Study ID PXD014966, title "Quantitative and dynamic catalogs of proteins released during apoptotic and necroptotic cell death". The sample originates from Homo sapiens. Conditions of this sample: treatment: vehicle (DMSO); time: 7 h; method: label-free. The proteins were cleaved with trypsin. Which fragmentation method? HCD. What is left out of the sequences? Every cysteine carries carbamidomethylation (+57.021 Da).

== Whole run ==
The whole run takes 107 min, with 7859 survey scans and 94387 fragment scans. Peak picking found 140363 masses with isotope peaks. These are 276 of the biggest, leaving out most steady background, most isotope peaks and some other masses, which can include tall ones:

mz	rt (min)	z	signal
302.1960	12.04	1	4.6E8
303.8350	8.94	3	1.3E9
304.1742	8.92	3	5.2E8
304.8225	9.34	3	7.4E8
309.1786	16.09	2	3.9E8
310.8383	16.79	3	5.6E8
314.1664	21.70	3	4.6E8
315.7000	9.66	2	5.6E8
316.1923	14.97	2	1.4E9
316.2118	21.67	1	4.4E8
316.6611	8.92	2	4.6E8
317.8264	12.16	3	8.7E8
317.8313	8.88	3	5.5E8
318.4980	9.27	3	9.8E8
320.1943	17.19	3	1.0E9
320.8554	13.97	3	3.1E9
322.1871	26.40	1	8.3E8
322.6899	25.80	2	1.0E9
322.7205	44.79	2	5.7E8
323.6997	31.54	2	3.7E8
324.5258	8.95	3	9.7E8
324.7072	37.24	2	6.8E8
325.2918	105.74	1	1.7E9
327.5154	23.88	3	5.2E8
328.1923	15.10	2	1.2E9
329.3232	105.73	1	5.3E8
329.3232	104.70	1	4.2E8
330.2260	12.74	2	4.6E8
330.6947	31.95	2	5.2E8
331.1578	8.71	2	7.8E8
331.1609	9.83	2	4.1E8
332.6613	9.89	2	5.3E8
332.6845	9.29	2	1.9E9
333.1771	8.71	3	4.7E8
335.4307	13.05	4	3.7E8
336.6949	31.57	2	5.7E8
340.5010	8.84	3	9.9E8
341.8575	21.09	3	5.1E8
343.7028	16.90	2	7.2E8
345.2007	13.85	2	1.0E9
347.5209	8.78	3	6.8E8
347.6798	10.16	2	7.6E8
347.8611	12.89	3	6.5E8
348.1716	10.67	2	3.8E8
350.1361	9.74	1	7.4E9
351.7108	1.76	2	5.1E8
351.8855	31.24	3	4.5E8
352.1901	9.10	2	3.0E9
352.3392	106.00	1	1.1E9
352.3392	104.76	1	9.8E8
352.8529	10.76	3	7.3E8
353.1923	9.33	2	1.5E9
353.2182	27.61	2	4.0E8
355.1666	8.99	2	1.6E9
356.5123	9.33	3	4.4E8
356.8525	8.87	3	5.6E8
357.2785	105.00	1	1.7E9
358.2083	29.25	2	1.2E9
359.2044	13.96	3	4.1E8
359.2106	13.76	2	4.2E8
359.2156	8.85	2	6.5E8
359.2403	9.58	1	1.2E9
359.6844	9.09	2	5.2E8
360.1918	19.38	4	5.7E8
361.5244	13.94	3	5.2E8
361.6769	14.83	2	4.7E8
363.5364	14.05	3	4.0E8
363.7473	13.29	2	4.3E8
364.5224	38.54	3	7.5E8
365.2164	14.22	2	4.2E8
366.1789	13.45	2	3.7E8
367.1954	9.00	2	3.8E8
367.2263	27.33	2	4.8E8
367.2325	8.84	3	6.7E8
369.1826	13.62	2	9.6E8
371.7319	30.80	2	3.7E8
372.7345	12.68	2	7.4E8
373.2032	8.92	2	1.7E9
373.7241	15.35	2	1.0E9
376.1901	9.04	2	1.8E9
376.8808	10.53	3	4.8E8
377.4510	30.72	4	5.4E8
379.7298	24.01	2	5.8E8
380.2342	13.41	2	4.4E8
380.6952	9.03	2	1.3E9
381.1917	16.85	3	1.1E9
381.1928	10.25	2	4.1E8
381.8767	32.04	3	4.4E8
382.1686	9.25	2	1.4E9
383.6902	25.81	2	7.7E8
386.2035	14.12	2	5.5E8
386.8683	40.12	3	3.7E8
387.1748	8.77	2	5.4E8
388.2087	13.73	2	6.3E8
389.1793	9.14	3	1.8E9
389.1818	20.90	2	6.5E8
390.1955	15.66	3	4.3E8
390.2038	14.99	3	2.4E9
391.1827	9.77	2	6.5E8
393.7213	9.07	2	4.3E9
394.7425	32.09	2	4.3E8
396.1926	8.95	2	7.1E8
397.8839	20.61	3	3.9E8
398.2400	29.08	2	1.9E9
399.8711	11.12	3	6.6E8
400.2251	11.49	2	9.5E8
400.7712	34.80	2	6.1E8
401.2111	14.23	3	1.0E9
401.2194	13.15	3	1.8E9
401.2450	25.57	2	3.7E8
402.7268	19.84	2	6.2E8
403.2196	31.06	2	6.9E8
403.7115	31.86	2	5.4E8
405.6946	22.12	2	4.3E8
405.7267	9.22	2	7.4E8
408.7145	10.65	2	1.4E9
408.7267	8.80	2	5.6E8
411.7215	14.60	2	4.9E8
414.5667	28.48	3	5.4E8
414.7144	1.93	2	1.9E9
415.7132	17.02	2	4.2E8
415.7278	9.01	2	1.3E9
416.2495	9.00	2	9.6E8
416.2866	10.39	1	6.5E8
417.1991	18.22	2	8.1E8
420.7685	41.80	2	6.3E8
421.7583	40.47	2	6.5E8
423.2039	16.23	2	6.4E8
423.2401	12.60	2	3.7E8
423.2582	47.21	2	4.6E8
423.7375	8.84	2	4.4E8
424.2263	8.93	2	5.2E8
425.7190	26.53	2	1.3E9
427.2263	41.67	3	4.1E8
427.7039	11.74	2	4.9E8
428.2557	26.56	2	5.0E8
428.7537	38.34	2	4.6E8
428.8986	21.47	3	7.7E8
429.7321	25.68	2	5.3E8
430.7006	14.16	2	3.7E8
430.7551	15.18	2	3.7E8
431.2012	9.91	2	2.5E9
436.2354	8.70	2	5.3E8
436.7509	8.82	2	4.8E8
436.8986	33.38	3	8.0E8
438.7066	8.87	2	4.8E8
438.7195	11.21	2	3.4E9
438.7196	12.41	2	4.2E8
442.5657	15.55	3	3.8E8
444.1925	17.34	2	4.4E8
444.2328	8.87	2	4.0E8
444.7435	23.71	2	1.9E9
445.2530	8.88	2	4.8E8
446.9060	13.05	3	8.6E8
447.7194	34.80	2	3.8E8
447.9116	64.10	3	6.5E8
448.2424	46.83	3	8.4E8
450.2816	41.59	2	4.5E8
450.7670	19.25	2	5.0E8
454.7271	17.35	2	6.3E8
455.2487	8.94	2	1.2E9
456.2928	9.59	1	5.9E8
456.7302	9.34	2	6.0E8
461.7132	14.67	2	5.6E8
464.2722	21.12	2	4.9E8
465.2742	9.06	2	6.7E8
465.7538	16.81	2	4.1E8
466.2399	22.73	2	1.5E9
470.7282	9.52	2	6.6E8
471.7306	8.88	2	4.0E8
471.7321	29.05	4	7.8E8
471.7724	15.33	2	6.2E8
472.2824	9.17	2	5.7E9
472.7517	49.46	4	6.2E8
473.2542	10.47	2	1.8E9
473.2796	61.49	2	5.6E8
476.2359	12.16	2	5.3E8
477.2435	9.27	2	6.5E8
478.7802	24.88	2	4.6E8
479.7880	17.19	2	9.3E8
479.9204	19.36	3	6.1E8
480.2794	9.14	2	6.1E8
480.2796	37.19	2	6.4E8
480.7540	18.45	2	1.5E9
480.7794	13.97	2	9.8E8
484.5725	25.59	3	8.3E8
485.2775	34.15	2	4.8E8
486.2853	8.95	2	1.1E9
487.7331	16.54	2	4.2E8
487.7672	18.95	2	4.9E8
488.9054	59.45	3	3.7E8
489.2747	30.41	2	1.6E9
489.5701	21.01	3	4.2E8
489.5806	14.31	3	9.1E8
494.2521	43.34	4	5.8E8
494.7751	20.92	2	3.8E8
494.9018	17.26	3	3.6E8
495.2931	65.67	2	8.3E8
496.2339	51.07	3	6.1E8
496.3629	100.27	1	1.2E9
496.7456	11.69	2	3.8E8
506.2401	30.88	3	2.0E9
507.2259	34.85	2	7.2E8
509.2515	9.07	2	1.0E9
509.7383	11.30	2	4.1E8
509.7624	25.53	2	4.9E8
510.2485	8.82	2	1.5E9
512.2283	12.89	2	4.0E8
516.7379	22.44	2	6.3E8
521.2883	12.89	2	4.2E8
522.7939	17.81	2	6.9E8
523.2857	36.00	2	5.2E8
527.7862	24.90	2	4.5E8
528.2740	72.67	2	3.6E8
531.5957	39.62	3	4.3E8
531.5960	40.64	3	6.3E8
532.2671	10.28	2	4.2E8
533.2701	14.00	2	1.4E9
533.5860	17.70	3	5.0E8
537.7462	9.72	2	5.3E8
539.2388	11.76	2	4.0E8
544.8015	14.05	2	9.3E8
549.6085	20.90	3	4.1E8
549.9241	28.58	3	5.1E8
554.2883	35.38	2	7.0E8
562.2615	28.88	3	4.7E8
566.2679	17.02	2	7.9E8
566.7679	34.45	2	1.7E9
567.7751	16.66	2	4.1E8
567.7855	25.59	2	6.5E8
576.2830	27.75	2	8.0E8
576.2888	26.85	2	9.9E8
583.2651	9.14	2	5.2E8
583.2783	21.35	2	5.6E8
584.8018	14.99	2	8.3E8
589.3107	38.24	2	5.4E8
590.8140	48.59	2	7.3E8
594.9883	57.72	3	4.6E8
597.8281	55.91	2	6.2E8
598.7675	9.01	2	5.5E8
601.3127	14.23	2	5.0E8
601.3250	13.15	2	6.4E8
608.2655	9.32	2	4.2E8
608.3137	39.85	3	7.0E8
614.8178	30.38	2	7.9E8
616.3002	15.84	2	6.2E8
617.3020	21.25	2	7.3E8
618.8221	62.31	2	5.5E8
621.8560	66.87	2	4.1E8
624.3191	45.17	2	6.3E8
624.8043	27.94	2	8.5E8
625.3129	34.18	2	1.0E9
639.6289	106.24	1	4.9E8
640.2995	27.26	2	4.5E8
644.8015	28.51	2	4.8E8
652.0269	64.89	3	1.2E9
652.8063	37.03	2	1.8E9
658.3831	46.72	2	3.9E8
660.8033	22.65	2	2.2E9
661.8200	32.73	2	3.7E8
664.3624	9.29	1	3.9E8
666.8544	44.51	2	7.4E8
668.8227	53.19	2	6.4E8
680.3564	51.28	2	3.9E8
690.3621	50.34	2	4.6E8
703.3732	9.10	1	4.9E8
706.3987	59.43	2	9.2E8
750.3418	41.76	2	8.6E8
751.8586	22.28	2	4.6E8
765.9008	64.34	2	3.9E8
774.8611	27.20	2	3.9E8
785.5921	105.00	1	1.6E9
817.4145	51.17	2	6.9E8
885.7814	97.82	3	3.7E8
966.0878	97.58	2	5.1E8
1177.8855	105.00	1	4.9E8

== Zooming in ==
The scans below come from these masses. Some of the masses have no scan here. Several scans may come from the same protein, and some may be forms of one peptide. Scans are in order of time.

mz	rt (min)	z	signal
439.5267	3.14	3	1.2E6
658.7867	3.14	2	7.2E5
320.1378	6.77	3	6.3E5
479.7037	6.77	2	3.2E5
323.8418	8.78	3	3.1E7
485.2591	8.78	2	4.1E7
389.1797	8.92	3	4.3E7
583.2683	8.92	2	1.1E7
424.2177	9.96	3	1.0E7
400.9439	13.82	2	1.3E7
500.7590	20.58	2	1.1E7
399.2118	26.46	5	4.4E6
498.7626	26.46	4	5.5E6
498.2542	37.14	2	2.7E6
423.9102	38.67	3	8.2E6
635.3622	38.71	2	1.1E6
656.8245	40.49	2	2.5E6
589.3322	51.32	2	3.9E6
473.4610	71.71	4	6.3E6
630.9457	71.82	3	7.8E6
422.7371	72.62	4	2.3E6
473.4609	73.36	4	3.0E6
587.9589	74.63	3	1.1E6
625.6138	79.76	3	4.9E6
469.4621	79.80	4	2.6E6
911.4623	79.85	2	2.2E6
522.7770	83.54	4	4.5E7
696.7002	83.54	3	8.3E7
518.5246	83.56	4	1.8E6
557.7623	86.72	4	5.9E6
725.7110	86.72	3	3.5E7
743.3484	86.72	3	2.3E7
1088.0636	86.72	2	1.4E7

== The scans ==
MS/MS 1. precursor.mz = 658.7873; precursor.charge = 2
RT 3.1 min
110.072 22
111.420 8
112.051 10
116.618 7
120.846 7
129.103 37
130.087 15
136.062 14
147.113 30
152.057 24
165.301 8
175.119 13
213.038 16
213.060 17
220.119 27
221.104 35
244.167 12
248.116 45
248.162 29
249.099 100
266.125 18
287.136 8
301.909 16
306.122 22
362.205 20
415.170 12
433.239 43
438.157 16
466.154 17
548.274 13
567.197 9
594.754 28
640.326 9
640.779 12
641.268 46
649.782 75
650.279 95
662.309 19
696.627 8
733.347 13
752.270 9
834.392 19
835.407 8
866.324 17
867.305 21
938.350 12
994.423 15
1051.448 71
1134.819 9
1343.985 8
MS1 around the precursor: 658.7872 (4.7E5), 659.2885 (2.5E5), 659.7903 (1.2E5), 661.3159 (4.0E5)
Peaks accounted for:
147.113 → y1 +K
248.162 → y2 +T
362.205 → y3 +N
433.239 → y4 +A
548.274 → y5 +D
662.309 → y6 +N
733.347 → y7 +A
834.392 → y8 +T
994.423 → y9 +C
1051.448 → y10 +G
594.754 → y11^2+ +H
266.125 → b2 +QH
129.103 → y1-18
130.087 → y1-17
248.116 → b2-18
249.099 → b2-17
306.122 → b3-17
466.154 → b4-17
567.197 → b5-17
752.270 → b7-17
866.324 → b8-18
867.305 → b8-17
938.350 → b9-17
649.782 → parent-18^2+
650.279 → parent-17^2+
287.136 → int(TAN)
110.072 → imm H
Sequences that fit:
1. QHGCTANDANTK (prob. 99%)
Protein: ADP-ribosylation factor GTPase-activating protein 2 (ARFGAP2, Q8N6H7)

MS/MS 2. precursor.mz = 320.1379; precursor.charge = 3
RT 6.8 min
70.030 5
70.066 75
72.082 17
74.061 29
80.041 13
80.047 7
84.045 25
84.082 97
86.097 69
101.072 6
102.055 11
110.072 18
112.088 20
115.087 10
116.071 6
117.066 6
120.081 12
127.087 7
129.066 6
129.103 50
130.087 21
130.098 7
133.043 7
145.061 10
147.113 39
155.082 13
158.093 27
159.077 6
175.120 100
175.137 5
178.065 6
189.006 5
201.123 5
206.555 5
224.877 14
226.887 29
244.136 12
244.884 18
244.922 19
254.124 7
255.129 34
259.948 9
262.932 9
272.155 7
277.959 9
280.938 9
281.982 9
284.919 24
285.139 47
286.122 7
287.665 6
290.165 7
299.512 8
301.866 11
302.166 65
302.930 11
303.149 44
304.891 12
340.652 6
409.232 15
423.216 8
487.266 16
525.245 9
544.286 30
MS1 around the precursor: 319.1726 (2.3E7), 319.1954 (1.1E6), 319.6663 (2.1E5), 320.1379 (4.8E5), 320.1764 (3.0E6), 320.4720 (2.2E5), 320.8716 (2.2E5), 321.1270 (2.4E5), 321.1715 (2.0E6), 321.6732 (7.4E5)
Peaks accounted for:
175.120 → y1 +R
409.232 → y3 +PH
285.139 → y4^2+ +C
158.093 → y1-17
340.652 → y5-17^2+
74.061 → a1
70.066 → imm P
84.045 → imm Q-17
101.072 → imm Q
110.072 → imm H
112.088 → imm R-17
133.043 → imm C(cam)
Sequences that fit:
1. TCQCPHR (prob. 80%)
2. anything else (prob. 20%)
Protein: T-cell surface glycoprotein CD4 (CD4, P01730), if the peptide is right

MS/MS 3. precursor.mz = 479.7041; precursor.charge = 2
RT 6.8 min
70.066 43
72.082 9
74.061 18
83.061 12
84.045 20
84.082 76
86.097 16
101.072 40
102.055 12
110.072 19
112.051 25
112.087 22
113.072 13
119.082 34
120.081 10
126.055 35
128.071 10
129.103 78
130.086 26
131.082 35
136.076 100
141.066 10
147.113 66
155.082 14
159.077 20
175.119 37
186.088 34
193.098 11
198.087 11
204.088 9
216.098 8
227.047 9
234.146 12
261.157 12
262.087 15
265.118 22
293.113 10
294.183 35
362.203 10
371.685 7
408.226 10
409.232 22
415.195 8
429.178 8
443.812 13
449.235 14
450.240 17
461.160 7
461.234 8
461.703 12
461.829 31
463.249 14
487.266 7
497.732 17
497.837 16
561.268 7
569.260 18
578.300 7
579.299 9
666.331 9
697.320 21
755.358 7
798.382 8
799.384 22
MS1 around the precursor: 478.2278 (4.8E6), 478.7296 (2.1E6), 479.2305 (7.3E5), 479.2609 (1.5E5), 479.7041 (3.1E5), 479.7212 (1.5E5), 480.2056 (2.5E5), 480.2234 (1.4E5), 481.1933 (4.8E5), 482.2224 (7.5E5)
Peaks accounted for:
175.119 → y1 +R
409.232 → y3 +PH
569.260 → y4 +C
697.320 → y5 +Q
429.178 → y6^2+ +C
262.087 → b2 +TC
74.061 → a1
70.066 → imm P
84.045 → imm Q-17
101.072 → imm Q
110.072 → imm H
112.087 → imm R-17
Sequences that fit:
1. TCQCPHR (prob. 98%)
Protein: T-cell surface glycoprotein CD4 (CD4, P01730)

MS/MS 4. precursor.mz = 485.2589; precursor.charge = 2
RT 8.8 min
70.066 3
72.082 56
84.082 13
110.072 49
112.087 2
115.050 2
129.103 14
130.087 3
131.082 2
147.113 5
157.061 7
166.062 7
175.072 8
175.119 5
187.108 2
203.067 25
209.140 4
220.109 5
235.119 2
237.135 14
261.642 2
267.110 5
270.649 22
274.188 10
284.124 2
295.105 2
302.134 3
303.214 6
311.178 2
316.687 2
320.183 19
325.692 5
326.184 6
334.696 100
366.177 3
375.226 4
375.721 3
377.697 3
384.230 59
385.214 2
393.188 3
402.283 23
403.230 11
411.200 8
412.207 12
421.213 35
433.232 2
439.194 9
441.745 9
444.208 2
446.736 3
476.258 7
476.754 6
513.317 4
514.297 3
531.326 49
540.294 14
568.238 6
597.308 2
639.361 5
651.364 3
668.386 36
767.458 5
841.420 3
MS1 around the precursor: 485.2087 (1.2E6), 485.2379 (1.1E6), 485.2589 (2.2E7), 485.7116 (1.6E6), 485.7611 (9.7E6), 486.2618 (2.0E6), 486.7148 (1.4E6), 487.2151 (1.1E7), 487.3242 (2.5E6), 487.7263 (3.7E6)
Peaks accounted for:
147.113 → y1 +K
303.214 → y2 +R
402.283 → y3 +V
531.326 → y4 +E
668.386 → y5 +H
334.696 → y5^2+
767.458 → y6 +V
384.230 → y6^2+
441.745 → y7^2+ +D
203.067 → b2 +SD
302.134 → b3 +V
439.194 → b4 +H
568.238 → b5 +E
412.207 → b7^2+ +VR
129.103 → y1-18
130.087 → y1-17
513.317 → y4-18
514.297 → y4-17
651.364 → y5-17
325.692 → y5-18^2+
326.184 → y5-17^2+
375.226 → y6-18^2+
375.721 → y6-17^2+
433.232 → y7-17^2+
284.124 → b3-18
175.072 → a2
411.200 → a4
476.258 → parent-18^2+
209.140 → int(VH-28)
237.135 → int(VH)
267.110 → int(HE)
366.177 → int(VHE)
72.082 → imm V
84.082 → imm K-17
110.072 → imm H
112.087 → imm R-17
Sequences that fit:
1. SDVHEVRK (prob. 99%)
Protein: Pyruvate kinase PKM (PKM, P14618)

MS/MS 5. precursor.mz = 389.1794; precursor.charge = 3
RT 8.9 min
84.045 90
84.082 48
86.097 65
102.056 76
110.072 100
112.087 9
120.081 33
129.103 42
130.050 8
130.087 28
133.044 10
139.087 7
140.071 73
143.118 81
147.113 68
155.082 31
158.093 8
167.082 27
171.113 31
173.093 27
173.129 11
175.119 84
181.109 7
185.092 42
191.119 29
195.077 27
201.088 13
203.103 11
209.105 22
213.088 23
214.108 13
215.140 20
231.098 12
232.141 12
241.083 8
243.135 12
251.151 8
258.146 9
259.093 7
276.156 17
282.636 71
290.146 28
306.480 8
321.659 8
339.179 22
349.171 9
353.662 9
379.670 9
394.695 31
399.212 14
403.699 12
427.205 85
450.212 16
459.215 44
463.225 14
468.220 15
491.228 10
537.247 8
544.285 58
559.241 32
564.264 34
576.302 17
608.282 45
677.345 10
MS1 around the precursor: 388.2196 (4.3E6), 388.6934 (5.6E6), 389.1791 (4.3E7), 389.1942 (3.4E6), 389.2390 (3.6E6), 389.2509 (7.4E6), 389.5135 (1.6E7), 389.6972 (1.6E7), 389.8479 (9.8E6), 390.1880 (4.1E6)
Peaks accounted for:
175.119 → y1 +R
290.146 → y2 +D
427.205 → y3 +H
214.108 → y3^2+
564.264 → y4 +H
282.636 → y4^2+
677.345 → y5 +L
339.179 → y5^2+
403.699 → y6^2+ +E
468.220 → y7^2+ +E
231.098 → b2 +ET
158.093 → y1-17
394.695 → y6-18^2+
459.215 → y7-18^2+
213.088 → b2-18
102.056 → a1
203.103 → a2
84.045 → imm E-18
86.097 → imm L/I
110.072 → imm H
112.087 → imm R-17
Sequences that fit:
1. ETEELHHDR (prob. 99%)
Protein: Endothelial differentiation-related factor 1 (EDF1, O60869)

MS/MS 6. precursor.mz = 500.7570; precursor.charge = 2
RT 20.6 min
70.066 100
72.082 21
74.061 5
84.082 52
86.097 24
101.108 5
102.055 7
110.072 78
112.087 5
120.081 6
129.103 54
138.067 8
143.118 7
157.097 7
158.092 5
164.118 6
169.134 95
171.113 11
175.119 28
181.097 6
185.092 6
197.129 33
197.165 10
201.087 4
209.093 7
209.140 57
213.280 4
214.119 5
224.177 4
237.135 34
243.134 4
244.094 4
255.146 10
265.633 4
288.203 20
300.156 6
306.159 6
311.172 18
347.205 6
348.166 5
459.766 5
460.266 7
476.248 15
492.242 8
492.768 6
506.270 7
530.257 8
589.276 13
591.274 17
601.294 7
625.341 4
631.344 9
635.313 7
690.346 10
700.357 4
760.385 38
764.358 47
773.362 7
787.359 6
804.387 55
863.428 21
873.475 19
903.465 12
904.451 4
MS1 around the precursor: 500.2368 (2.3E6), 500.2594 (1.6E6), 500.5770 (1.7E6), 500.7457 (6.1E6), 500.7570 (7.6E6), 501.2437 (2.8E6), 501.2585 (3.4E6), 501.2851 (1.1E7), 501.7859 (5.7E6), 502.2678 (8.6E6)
Peaks accounted for:
175.119 → y1 +R
347.205 → y3 +AT
476.248 → y4 +E
591.274 → y5 +D
690.346 → y6 +V
804.387 → y7 +N
197.129 → b2 +PV
311.172 → b3 +N
158.092 → y1-17
787.359 → y7-17
169.134 → a2
492.242 → parent-17^2+
70.066 → imm P
72.082 → imm V
74.061 → imm T
102.055 → imm E
112.087 → imm R-17
Sequences that fit:
1. PVNVDEATR (prob. 99%)
Protein: Ribosomal biogenesis factor (RBIS, Q8N0T1)

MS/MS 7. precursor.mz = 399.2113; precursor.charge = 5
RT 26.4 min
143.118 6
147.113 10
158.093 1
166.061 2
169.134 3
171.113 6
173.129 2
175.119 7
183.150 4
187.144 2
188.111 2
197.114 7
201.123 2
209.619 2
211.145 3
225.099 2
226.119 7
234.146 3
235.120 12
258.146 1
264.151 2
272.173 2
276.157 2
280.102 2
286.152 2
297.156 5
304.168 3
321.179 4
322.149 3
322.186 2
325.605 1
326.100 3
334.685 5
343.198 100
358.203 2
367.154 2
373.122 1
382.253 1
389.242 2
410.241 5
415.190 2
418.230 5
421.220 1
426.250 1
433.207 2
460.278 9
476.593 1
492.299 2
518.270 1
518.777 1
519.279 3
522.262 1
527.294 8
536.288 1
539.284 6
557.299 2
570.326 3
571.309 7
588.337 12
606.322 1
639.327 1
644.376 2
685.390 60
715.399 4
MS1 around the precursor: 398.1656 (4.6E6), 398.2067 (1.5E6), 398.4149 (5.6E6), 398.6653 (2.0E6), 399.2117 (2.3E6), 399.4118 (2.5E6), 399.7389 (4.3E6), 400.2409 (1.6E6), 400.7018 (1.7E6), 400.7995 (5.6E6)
Peaks accounted for:
147.113 → y1 +K
234.146 → y2 +S
321.179 → y3 +S
418.230 → y4 +P
209.619 → y4^2+
519.279 → y5 +T
715.399 → y7 +PV
358.203 → y7^2+
518.777 → y10^2+ +PSH
235.120 → b2 +PH
322.149 → b3 +S
421.220 → b4 +V
518.270 → b5 +P
639.327 → b12^2+
Sequences that fit:
1. PHSVPSHTLPSHPVTPSSK (prob. 90%)
Protein: Rho guanine nucleotide exchange factor 7 (ARHGEF7, Q14155)

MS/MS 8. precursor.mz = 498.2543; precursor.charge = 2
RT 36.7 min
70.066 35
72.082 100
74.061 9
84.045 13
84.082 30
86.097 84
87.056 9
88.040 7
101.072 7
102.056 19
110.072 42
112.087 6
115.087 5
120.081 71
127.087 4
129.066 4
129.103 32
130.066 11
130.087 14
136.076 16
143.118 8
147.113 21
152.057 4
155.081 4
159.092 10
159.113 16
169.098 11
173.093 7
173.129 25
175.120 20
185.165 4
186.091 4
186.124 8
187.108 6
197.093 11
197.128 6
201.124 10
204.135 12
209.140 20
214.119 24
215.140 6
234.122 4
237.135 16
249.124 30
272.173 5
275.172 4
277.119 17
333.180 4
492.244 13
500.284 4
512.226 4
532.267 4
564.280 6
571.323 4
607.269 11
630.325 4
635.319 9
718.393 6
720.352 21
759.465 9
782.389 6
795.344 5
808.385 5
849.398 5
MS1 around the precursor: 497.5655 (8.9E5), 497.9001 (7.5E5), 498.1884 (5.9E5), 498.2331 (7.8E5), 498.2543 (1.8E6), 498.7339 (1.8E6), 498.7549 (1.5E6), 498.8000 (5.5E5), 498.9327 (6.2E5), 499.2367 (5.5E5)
Peaks accounted for:
147.113 → y1 +K
204.135 → y2 +G
564.280 → y5 +M[Oxidation]NV
635.319 → y6 +A
782.389 → y7 +F
214.119 → b2 +VN
849.398 → b8
129.103 → y1-18
130.087 → y1-17
187.108 → y2-17
500.284 → y5-64
571.323 → y6-64
718.393 → y7-64
197.093 → b2-17
186.124 → a2
72.082 → imm V
84.082 → imm K-17
87.056 → imm N
120.081 → imm F
Sequences that fit:
1. VNFAM[Oxidation]NVGK (prob. 99%)
Protein: Pyruvate kinase PKM (PKM, P14618)

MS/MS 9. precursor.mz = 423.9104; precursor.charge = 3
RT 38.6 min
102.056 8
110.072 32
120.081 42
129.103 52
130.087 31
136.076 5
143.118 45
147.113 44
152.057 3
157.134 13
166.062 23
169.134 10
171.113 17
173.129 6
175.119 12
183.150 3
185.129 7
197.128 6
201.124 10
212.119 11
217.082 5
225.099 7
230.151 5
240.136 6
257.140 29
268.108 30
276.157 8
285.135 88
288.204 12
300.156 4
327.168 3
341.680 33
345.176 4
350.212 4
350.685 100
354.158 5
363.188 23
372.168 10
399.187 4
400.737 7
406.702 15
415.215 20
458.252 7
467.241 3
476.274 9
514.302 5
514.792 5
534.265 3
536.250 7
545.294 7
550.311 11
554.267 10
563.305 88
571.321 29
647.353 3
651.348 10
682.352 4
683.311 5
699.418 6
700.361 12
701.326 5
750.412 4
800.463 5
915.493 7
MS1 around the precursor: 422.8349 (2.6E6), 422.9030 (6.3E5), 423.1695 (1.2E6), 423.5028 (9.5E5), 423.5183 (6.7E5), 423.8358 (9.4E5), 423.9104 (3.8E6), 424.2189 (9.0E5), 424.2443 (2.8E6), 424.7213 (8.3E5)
Peaks accounted for:
175.119 → y1 +R
288.204 → y2 +I
514.302 → y4 +PE
571.321 → y5 +G
699.418 → y6 +K
800.463 → y7 +T
400.737 → y7^2+
915.493 → y8 +D
458.252 → y8^2+
514.792 → y9^2+ +L
550.311 → y10^2+ +A
171.113 → b2 +AV
143.118 → a2
102.056 → imm E
Sequences that fit:
1. AVALDTKGPEIR (prob. 99%)
Protein: Pyruvate kinase PKM (PKM, P14618)

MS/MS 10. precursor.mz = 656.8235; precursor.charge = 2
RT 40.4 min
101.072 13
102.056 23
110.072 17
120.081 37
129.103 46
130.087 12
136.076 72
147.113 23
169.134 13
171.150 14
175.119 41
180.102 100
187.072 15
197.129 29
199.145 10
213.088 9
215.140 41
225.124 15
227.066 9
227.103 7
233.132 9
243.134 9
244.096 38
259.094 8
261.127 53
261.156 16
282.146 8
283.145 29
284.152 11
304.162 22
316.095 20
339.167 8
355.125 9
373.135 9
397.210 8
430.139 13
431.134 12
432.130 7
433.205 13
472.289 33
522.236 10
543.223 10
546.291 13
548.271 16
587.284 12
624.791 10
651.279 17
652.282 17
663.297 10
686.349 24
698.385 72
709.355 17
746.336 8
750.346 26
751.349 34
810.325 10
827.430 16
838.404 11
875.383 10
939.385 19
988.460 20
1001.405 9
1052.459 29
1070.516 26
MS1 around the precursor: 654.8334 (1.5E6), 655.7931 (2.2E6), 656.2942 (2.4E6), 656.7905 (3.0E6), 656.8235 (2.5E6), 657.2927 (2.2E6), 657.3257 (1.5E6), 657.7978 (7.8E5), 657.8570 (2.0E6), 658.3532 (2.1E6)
Peaks accounted for:
175.119 → y1 +R
472.289 → y4 +PSL
698.385 → y6 +PE
827.430 → y7 +E
1070.516 → y10 +GGE
243.134 → b2 +EL
225.124 → b2-18
282.146 → b3-18
339.167 → b4-18
102.056 → a1
215.140 → a2
373.135 → int(GGEE)
Sequences that fit:
1. ELGGEEPEPSLR (prob. 90%)
Protein: Arf-GAP with coiled-coil, ANK repeat and PH domain-containing protein 1 (ACAP1, Q15027)

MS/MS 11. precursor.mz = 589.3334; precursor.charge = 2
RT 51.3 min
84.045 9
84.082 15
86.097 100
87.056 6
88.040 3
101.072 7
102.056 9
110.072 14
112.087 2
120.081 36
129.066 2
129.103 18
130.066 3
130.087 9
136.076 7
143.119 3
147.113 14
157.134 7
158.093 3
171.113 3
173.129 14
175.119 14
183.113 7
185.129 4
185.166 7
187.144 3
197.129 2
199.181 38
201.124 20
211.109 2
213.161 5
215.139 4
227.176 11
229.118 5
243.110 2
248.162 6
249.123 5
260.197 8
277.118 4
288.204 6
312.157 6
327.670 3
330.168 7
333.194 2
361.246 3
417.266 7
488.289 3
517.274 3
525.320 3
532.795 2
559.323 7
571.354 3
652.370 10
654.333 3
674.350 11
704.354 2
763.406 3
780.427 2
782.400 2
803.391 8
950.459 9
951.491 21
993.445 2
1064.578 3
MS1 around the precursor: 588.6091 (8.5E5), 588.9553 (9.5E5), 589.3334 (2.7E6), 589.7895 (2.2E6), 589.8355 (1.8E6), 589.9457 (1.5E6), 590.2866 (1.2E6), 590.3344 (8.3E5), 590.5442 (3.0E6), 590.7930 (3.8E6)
Peaks accounted for:
147.113 → y1 +K
248.162 → y2 +T
361.246 → y3 +L
652.370 → y6 +GSF
780.427 → y7 +Q
951.491 → y9 +GN
1064.578 → y10 +L
532.795 → y10^2+
227.176 → b2 +IL
129.103 → y1-18
130.087 → y1-17
763.406 → y7-17
199.181 → a2
143.119 → int(LG-28)
171.113 → int(LG)
187.144 → int(LT-28)
197.129 → int(LT-18)
215.139 → int(LT)
243.110 → int(NQ)
84.045 → imm Q-17
84.082 → imm K-17
86.097 → imm L/I
87.056 → imm N
101.072 → imm Q
120.081 → imm F
Sequences that fit:
1. ILGNQGSFLTK (prob. 99%)
Protein: T-cell surface glycoprotein CD4 (CD4, P01730)

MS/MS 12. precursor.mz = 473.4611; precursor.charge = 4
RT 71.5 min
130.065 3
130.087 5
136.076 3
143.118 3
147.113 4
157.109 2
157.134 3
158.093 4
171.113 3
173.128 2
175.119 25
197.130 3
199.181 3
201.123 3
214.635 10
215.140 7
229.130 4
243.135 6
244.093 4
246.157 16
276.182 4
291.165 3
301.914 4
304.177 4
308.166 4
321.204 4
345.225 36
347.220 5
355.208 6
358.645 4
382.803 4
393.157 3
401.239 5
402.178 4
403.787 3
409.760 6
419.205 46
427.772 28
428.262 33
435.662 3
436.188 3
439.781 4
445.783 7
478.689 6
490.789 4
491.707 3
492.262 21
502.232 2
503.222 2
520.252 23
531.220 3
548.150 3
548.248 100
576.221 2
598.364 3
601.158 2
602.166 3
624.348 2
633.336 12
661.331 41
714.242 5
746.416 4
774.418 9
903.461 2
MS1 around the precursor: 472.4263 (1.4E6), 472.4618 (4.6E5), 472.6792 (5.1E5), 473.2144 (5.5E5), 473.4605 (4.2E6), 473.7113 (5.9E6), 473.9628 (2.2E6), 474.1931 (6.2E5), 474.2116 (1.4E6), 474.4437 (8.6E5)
Peaks accounted for:
175.119 → y1 +R
246.157 → y2 +A
345.225 → y3 +V
492.262 → y4 +M[Oxidation]
304.177 → b2 +RF
419.205 → b3 +D
601.158 → b4 +E[Cation:Fe]
714.242 → b5 +I
478.689 → b7^2+ +LE
157.109 → y1-18
158.093 → y1-17
229.130 → y2-17
428.262 → y4-64
598.364 → y6-64
402.178 → b3-17
276.182 → a2
Sequences that fit:
1. RFDEILEASDGIM[Oxidation]VAR + an iron(III) ion in place of three protons (+52.911 Da) (site open) (prob. 90%)
Protein: Pyruvate kinase PKM (PKM, P14618)

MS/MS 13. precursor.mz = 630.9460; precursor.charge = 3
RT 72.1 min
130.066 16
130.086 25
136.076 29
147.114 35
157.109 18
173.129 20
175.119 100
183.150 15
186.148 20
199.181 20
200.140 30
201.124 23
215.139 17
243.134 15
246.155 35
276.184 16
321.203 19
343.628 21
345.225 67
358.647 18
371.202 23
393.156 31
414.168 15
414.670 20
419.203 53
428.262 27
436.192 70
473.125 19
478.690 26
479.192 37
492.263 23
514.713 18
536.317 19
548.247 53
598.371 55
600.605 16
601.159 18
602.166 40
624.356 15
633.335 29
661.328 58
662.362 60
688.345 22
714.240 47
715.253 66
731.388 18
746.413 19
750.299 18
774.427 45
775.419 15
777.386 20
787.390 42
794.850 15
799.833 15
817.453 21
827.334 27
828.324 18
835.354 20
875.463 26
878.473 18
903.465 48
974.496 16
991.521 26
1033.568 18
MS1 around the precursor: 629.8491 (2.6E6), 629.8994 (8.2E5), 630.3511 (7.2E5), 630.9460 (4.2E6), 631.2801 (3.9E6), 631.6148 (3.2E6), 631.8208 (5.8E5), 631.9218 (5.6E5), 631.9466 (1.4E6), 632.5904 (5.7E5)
Same neutral mass as scan 12, in a different charge state. Shared peaks include scan 12's b3, b4, b5, b7^2+, y1, y2, y3 and y4.
Peaks accounted for:
175.119 → y1 +R
246.155 → y2 +A
345.225 → y3 +V
492.263 → y4 +M[Oxidation]
662.362 → y6 +GI
777.386 → y7 +D
419.203 → b3 +RFD
601.159 → b4 +E[Cation:Fe]
714.240 → b5 +I
827.334 → b6 +L
414.168 → b6^2+
478.690 → b7^2+ +E
157.109 → y1-18
428.262 → y4-64
598.371 → y6-64
276.184 → a2
Sequences that fit:
1. RFDEILEASDGIM[Oxidation]VAR with an iron(III) ion in place of three protons (+52.911 Da) (unlocalised) (prob. 90%)
Protein: Pyruvate kinase PKM (PKM, P14618)

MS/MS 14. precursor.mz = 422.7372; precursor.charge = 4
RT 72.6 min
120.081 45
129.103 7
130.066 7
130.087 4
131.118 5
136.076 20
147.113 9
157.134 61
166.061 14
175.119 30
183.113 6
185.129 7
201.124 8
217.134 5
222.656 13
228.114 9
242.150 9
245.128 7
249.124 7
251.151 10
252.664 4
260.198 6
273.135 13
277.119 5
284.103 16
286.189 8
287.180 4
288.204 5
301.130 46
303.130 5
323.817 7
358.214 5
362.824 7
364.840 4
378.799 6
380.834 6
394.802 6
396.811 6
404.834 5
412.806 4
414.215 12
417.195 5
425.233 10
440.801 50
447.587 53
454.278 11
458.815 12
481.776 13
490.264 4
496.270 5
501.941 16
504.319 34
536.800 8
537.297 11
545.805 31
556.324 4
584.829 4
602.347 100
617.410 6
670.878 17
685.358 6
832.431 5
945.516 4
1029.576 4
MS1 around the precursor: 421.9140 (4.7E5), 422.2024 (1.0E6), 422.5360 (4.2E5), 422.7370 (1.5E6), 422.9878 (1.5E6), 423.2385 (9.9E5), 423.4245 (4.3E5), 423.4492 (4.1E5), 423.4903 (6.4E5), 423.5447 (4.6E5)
Peaks accounted for:
175.119 → y1 +R
222.656 → y3^2+ +LR
287.180 → y4^2+ +E
425.233 → y6^2+ +FE
481.776 → y7^2+ +L
545.805 → y8^2+ +Q
602.347 → y9^2+ +L
670.878 → y10^2+ +H
447.587 → y10^3+
501.941 → y11^3+ +Y
185.129 → b2 +AI
556.324 → y4-17
685.358 → y5-17
832.431 → y6-17
945.516 → y7-17
536.800 → y8-18^2+
537.297 → y8-17^2+
157.134 → a2
242.150 → int(LQ)
249.124 → int(FE-28)
251.151 → int(HL)
273.135 → int(YH-28)
277.119 → int(FE)
301.130 → int(YH)
414.215 → int(IYH)
120.081 → imm F
136.076 → imm Y
Sequences that fit:
1. AIYHLQLFEELRR (prob. 99%)
Protein: Pyruvate kinase PKM (PKM, P14618)

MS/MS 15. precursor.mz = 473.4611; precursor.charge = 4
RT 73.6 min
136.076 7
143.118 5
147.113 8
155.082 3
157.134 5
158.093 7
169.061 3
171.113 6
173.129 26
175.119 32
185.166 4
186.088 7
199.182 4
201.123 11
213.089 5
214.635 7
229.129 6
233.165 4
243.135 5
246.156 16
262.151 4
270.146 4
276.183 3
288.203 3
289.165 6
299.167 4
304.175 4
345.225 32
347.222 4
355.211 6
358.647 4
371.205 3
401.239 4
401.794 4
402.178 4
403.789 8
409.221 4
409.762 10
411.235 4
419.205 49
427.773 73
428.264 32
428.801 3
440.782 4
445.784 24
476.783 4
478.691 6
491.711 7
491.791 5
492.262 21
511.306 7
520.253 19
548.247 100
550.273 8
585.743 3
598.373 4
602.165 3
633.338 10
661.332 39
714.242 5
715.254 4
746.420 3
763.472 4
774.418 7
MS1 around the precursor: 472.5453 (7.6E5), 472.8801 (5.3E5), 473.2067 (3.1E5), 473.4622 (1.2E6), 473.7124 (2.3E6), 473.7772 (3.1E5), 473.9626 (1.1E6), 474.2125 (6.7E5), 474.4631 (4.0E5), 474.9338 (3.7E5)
Same precursor as scan 12, but 2 min later. A modification may sit on another residue here, which would move the fragments between the two sites. Recurring here: scan 12's b2, b3, b7^2+, y1, y2, y3 and y4.
Peaks accounted for:
175.119 → y1 +R
246.156 → y2 +A
345.225 → y3 +V
492.262 → y4 +M[Oxidation]
304.175 → b2 +RF
419.205 → b3 +D
548.247 → b4 +E
661.332 → b5 +I
774.418 → b6 +L
478.691 → b7^2+ +E[Cation:Fe]
158.093 → y1-17
229.129 → y2-17
428.264 → y4-64
598.373 → y6-64
402.178 → b3-17
276.183 → a2
520.253 → a4
633.338 → a5
746.420 → a6
143.118 → int(GI-28)
171.113 → int(GI)
243.135 → int(EI)
Sequences that fit:
1. RFDEILEASDGIM[Oxidation]VAR plus an iron(III) ion in place of three protons (+52.911 Da), site not determined (prob. 90%)
Protein: Pyruvate kinase PKM (PKM, P14618)

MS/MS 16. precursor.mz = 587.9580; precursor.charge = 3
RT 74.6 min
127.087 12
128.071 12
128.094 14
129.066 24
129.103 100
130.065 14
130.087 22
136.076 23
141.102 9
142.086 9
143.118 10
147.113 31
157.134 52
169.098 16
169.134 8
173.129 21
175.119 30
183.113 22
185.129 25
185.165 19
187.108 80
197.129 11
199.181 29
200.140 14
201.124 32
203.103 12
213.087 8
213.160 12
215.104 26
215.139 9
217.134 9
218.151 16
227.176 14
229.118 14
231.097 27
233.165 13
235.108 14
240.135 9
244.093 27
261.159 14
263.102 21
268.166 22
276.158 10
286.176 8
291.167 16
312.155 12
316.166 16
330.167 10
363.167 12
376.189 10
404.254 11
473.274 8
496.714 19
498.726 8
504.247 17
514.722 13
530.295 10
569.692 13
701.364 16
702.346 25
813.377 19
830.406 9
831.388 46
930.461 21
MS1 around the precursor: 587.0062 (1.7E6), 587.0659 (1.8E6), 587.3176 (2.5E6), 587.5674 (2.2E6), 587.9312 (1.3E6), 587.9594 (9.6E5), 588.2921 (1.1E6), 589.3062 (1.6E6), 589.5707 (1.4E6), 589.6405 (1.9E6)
Peaks accounted for:
147.113 → y1 +K
291.167 → y3 +GS
404.254 → y4 +L
473.274 → y5 +S[Dehydrated]
530.295 → y6 +G
701.364 → y8 +NG
830.406 → y9 +E
129.066 → b2 +GA
244.093 → b3 +D
504.247 → b5 +FL
129.103 → y1-18
130.087 → y1-17
813.377 → y9-17
Sequences that fit:
1. GADFLVTEVENGGS[Dehydrated]LGSK (prob. 85%)
2. anything else (prob. 15%)
Protein: Pyruvate kinase PKM (PKM, P14618)

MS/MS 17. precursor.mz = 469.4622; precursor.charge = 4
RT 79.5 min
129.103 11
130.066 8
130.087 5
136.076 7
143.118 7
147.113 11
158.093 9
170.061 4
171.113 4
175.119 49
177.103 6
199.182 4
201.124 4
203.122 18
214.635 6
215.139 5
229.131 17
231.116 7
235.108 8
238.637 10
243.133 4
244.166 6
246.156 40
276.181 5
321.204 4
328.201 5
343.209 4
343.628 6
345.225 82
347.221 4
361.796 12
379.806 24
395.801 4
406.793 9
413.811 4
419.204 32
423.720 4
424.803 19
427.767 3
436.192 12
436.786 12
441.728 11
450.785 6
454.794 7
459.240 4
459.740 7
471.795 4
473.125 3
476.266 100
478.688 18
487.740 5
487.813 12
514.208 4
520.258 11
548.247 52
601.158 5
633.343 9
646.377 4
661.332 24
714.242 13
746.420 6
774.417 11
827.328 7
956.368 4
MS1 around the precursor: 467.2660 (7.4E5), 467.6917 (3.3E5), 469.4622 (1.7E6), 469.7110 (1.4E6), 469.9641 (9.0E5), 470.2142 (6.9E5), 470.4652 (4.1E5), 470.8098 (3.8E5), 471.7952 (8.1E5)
Compared with scan 12, the neutral mass is about 16.00 Da lighter. Shared peaks include that scan's b3, b4, b5, b7^2+, y1, y2 and y3. Shifted by that mass: scan 12's y4 to 476.266.
Peaks accounted for:
175.119 → y1 +R
246.156 → y2 +A
345.225 → y3 +V
476.266 → y4 +M
238.637 → y4^2+
646.377 → y6 +GI
419.204 → b3 +RFD
601.158 → b4 +E[Cation:Fe]
714.242 → b5 +I
827.328 → b6 +L
956.368 → b7 +E
478.688 → b7^2+
514.208 → b8^2+ +A
158.093 → y1-17
229.131 → y2-17
328.201 → y3-17
459.240 → y4-17
276.181 → a2
143.118 → int(GI-28)
171.113 → int(GI)
203.122 → int(MV-28)
215.139 → int(LE-28)
231.116 → int(MV)
243.133 → int(LE)
Sequences that fit:
1. RFDEILEASDGIMVAR + an iron(III) ion in place of three protons (+52.911 Da) (site open) (prob. 90%)
Protein: Pyruvate kinase PKM (PKM, P14618)

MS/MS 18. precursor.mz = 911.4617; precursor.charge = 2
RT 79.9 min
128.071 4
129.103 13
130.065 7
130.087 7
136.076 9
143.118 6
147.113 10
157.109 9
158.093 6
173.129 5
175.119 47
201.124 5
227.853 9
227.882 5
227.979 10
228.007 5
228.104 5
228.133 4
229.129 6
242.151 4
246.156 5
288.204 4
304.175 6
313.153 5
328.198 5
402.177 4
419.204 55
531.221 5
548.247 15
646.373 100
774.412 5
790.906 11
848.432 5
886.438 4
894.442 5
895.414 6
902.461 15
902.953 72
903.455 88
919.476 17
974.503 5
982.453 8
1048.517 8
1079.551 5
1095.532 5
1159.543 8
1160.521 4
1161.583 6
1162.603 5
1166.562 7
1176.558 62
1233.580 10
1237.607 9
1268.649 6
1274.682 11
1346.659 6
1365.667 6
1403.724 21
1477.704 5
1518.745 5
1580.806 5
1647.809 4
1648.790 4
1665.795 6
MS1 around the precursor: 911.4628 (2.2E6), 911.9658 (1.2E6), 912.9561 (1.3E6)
Relative to scan 17, this peptide measures about 52.91 Da lighter. Recurring here: scan 17's b3, y1, y2 and y6. Moved by the same mass: that scan's b4 to 548.247, b6 to 774.412, b7 to 903.455.
Peaks accounted for:
175.119 → y1 +R
246.156 → y2 +A
646.373 → y6
848.432 → y8 +SD
919.476 → y9 +A
1048.517 → y10 +E
1161.583 → y11 +L
1274.682 → y12 +I
1403.724 → y13 +E
1518.745 → y14 +D
304.175 → b2 +RF
419.204 → b3 +D
548.247 → b4 +E
774.412 → b6 +IL
903.455 → b7 +E
974.503 → b8 +A
1176.558 → b10 +SD
1233.580 → b11 +G
1346.659 → b12 +I
1477.704 → b13 +M
1647.809 → b15 +VA
157.109 → y1-18
158.093 → y1-17
229.129 → y2-17
328.198 → y3-17
1648.790 → y15-17
402.177 → b3-17
531.221 → b4-17
886.438 → b7-17
1159.543 → b10-17
902.461 → parent-18^2+
902.953 → parent-17^2+
Sequences that fit:
1. RFDEILEASDGIMVAR (prob. 99%)
Protein: Pyruvate kinase PKM (PKM, P14618)

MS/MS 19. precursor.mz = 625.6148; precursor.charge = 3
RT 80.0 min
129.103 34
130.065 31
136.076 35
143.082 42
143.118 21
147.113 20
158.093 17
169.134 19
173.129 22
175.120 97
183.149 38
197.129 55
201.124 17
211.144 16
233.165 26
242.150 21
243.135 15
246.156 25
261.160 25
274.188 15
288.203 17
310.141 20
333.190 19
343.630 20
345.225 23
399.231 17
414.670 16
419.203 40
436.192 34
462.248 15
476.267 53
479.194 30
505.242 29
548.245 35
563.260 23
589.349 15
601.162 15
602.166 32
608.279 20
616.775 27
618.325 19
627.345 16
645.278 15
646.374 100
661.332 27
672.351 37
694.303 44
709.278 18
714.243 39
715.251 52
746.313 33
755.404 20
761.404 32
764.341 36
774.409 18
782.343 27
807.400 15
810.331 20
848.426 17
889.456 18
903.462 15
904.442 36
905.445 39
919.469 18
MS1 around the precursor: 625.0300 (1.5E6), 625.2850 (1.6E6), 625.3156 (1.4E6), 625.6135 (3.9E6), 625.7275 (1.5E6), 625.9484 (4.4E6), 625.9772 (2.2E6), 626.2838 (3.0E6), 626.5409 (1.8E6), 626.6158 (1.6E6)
The same neutral mass as scan 17, at another charge and at about the same time. Recurring here: that scan's b3, b4, b5, y1, y2, y3, y4 and y6.
Peaks accounted for:
175.120 → y1 +R
246.156 → y2 +A
345.225 → y3 +V
476.267 → y4 +M
589.349 → y5 +I
646.374 → y6 +G
761.404 → y7 +D
848.426 → y8 +S
919.469 → y9 +A
419.203 → b3 +RFD
601.162 → b4 +E[Cation:Fe]
714.243 → b5 +I
158.093 → y1-17
Sequences that fit:
1. RFDEILEASDGIMVAR with an iron(III) ion in place of three protons (+52.911 Da) (unlocalised) (prob. 90%)
Protein: Pyruvate kinase PKM (PKM, P14618)

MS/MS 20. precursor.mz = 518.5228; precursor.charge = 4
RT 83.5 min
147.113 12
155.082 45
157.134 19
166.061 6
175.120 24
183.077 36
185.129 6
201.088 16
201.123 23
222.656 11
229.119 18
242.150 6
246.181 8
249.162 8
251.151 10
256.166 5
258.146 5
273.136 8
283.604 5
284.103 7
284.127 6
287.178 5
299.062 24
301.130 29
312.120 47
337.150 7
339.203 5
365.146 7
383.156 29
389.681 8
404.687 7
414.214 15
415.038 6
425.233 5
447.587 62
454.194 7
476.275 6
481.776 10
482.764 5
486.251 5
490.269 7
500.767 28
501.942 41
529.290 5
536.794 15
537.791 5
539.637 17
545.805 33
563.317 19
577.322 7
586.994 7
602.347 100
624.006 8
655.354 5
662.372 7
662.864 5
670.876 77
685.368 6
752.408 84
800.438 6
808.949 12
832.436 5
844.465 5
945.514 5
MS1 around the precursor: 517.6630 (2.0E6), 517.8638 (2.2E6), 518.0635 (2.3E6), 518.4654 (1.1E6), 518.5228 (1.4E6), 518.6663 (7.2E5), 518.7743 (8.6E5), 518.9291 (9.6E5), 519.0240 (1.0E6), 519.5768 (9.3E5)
Peaks accounted for: none made
Sequences that fit: no peptide assigned

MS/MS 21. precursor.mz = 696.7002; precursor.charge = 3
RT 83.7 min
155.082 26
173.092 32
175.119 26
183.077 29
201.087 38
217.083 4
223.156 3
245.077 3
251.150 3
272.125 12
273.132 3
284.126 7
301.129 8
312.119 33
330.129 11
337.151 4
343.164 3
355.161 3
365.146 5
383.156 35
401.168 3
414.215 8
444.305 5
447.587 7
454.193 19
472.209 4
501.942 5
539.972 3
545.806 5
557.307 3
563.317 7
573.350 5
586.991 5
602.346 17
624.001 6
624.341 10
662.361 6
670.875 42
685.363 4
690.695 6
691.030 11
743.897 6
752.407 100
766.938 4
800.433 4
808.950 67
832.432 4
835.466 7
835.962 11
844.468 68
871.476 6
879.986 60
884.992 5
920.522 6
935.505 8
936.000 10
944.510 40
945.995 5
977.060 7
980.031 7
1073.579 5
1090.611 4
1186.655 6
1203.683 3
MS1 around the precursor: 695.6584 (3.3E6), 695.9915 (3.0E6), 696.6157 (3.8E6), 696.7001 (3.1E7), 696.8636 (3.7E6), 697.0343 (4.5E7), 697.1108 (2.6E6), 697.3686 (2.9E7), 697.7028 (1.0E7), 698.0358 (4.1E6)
Against scan 14, the neutral mass is about 400.16 Da heavier. Shared peaks include that scan's y1, y8^2+, y9^2+ and y10^2+.
Peaks accounted for:
175.119 → y1 +R
444.305 → y3 +LR
573.350 → y4 +E
1090.611 → y8
545.806 → y8^2+
1203.683 → y9 +L
602.346 → y9^2+
670.875 → y10^2+ +H
752.407 → y11^2+ +Y
808.950 → y12^2+ +I
844.468 → y13^2+ +A
879.986 → y14^2+ +A
586.991 → y14^3+
944.510 → y15^2+ +E
980.031 → y16^2+ +A
201.087 → b2 +EA
330.129 → b3 +E
401.168 → b4 +A
472.209 → b5 +A
685.363 → y5-17
832.432 → y6-17
1073.579 → y8-17
1186.655 → y9-17
662.361 → y10-17^2+
743.897 → y11-17^2+
800.433 → y12-17^2+
835.466 → y13-18^2+
835.962 → y13-17^2+
871.476 → y14-17^2+
935.505 → y15-18^2+
936.000 → y15-17^2+
183.077 → b2-18
312.119 → b3-18
383.156 → b4-18
454.193 → b5-18
173.092 → a2
690.695 → parent-18^3+
691.030 → parent-17^3+
223.156 → int(HL-28)
251.150 → int(HL)
272.125 → int(AEA)
301.129 → int(YH)
343.164 → int(AEAA)
414.215 → int(IYH)
Sequences that fit:
1. EAEAAIYHLQLFEELRR (prob. 99%)
Protein: Pyruvate kinase PKM (PKM, P14618)

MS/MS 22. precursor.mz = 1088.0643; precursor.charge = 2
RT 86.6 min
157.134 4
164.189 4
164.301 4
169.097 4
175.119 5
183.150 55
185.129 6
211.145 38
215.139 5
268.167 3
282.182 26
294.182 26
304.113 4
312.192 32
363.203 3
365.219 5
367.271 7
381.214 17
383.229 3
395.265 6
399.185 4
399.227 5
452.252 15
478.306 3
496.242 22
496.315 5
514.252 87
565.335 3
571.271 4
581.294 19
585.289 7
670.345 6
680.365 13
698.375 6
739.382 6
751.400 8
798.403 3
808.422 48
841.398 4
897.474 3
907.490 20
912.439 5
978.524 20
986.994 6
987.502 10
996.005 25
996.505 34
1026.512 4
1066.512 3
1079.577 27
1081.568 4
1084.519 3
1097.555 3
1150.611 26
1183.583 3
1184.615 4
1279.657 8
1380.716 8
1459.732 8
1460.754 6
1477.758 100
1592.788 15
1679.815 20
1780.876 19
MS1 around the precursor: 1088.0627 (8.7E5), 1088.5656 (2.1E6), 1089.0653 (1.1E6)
Peaks accounted for:
294.182 → y2 +FK
381.214 → y3 +S
452.252 → y4 +A
581.294 → y5 +E
680.365 → y6 +V
751.400 → y7 +A
808.422 → y8 +G
907.490 → y9 +V
978.524 → y10 +A
1079.577 → y11 +T
1150.611 → y12 +A
1279.657 → y13 +E
1380.716 → y14 +T
1477.758 → y15 +P
739.382 → y15^2+
1592.788 → y16 +D
1679.815 → y17 +S
1780.876 → y18 +T
996.005 → y20^2+ +PI
185.129 → b2 +LA
282.182 → b3 +P
395.265 → b4 +I
496.315 → b5 +T
698.375 → b7 +SD
363.203 → y3-18
986.994 → y20-18^2+
478.306 → b5-18
565.335 → b6-18
157.134 → a2
367.271 → a4
169.097 → int(AP)
183.150 → int(PI-28)
211.145 → int(PI)
215.139 → int(IT)
304.113 → int(TSD)
312.192 → int(PIT)
383.229 → int(APIT)
399.227 → int(PITS)
514.252 → int(PITSD)
571.271 → int(PTEATA)
987.502 → y20-18^2+ M+1
996.505 → y20^2+ M+1
Sequences that fit:
1. LAPITSDPTEATAVGAVEASFK (prob. 99%)
Protein: Pyruvate kinase PKM (PKM, P14618)

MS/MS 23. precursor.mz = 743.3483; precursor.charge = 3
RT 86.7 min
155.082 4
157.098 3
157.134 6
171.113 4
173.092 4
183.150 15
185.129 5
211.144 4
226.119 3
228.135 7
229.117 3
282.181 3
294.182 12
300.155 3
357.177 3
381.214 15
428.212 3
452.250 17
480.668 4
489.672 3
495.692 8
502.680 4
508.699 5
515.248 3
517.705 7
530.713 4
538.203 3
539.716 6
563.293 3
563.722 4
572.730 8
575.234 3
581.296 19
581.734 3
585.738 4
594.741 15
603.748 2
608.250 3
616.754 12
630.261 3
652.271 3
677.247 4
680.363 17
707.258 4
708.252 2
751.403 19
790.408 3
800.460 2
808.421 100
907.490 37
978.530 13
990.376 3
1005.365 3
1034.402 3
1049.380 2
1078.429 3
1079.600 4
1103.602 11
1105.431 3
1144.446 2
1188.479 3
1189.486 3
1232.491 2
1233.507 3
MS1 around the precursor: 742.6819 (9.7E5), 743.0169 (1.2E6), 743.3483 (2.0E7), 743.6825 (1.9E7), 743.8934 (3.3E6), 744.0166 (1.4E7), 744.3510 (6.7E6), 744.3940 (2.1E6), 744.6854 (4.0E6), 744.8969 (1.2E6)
Relative to scan 22, the neutral mass is about 52.91 Da heavier. Recurring here: that scan's y3, y4, y5, y6, y7, y8, y9 and y10.
Peaks accounted for:
294.182 → y2 +FK
381.214 → y3 +S
452.250 → y4 +A
581.296 → y5 +E
680.363 → y6 +V
751.403 → y7 +A
808.421 → y8 +G
907.490 → y9 +V
978.530 → y10 +A
185.129 → b2 +LA
282.181 → b3 +P
1078.429 → b10
790.408 → y8-18
157.134 → a2
155.082 → int(AT-18)
157.098 → int(VG)
171.113 → int(AV)
173.092 → int(AT)
183.150 → int(PI-28)
211.144 → int(PI)
228.135 → int(AVG)
229.117 → int(VE)
300.155 → int(AVE)
357.177 → int(GAVE)
Sequences that fit:
1. LAPITSDPTEATAVGAVEASFK with an iron(III) ion in place of three protons (+52.911 Da); the site is not settled (prob. 90%)
Protein: Pyruvate kinase PKM (PKM, P14618)

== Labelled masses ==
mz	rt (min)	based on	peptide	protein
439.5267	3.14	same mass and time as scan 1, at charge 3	QHGCTANDANTK	ARFGAP2
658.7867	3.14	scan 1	QHGCTANDANTK	ARFGAP2
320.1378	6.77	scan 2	TCQCPHR (uncertain)	CD4, if the peptide is right
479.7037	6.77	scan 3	TCQCPHR	CD4
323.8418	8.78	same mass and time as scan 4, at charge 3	SDVHEVRK	PKM
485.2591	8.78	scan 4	SDVHEVRK	PKM
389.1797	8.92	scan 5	ETEELHHDR	EDF1
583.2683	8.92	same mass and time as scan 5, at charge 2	ETEELHHDR	EDF1
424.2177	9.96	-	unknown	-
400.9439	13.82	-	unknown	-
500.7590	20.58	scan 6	PVNVDEATR	RBIS
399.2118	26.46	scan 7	PHSVPSHTLPSHPVTPSSK	ARHGEF7
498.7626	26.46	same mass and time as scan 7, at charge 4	PHSVPSHTLPSHPVTPSSK	ARHGEF7
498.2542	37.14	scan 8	VNFAM[Oxidation]NVGK	PKM
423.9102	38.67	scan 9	AVALDTKGPEIR	PKM
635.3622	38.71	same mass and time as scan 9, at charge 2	AVALDTKGPEIR	PKM
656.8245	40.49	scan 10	ELGGEEPEPSLR	ACAP1
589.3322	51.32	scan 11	ILGNQGSFLTK	CD4
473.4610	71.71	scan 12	RFDEILEASDGIM[Oxidation]VAR, carrying an iron(III) ion in place of three protons (+52.911 Da) at an undetermined site	PKM
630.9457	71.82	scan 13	RFDEILEASDGIM[Oxidation]VAR plus an iron(III) ion in place of three protons (+52.911 Da), site not determined	PKM
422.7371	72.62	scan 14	AIYHLQLFEELRR	PKM
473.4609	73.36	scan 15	RFDEILEASDGIM[Oxidation]VAR with an iron(III) ion in place of three protons (+52.911 Da); the site is not settled	PKM
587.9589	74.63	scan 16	GADFLVTEVENGGS[Dehydrated]LGSK	PKM
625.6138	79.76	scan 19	RFDEILEASDGIMVAR plus an iron(III) ion in place of three protons (+52.911 Da), site not determined	PKM
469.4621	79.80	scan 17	RFDEILEASDGIMVAR plus an iron(III) ion in place of three protons (+52.911 Da), site not determined	PKM
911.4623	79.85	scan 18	RFDEILEASDGIMVAR	PKM
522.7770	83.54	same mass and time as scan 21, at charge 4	EAEAAIYHLQLFEELRR	PKM
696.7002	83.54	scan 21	EAEAAIYHLQLFEELRR	PKM
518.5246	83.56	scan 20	unknown	-
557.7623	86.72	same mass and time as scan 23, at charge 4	LAPITSDPTEATAVGAVEASFK with an iron(III) ion in place of three protons (+52.911 Da); the site is not settled	PKM
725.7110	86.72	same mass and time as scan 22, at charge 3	LAPITSDPTEATAVGAVEASFK	PKM
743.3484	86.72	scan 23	LAPITSDPTEATAVGAVEASFK and an iron(III) ion in place of three protons (+52.911 Da), position not fixed by the fragments	PKM
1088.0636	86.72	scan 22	LAPITSDPTEATAVGAVEASFK	PKM

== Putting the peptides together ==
- Scans 3 and 11: 2 peptides of T-cell surface glycoprotein CD4 (CD4, P01730). These scans cover residues 61-71 and 444-450 of its 458 residues. Scan 2 may belong here too.
- Scans 4, 8, 9, 12, 13, 14, 15, 16, 17, 18, 19, 21, 22 and 23: 8 peptides of Pyruvate kinase PKM (PKM, P14618). These scans cover residues 109-120, 189-206, 249-256, 279-294, 384-422 and 490-498 of its 531 residues.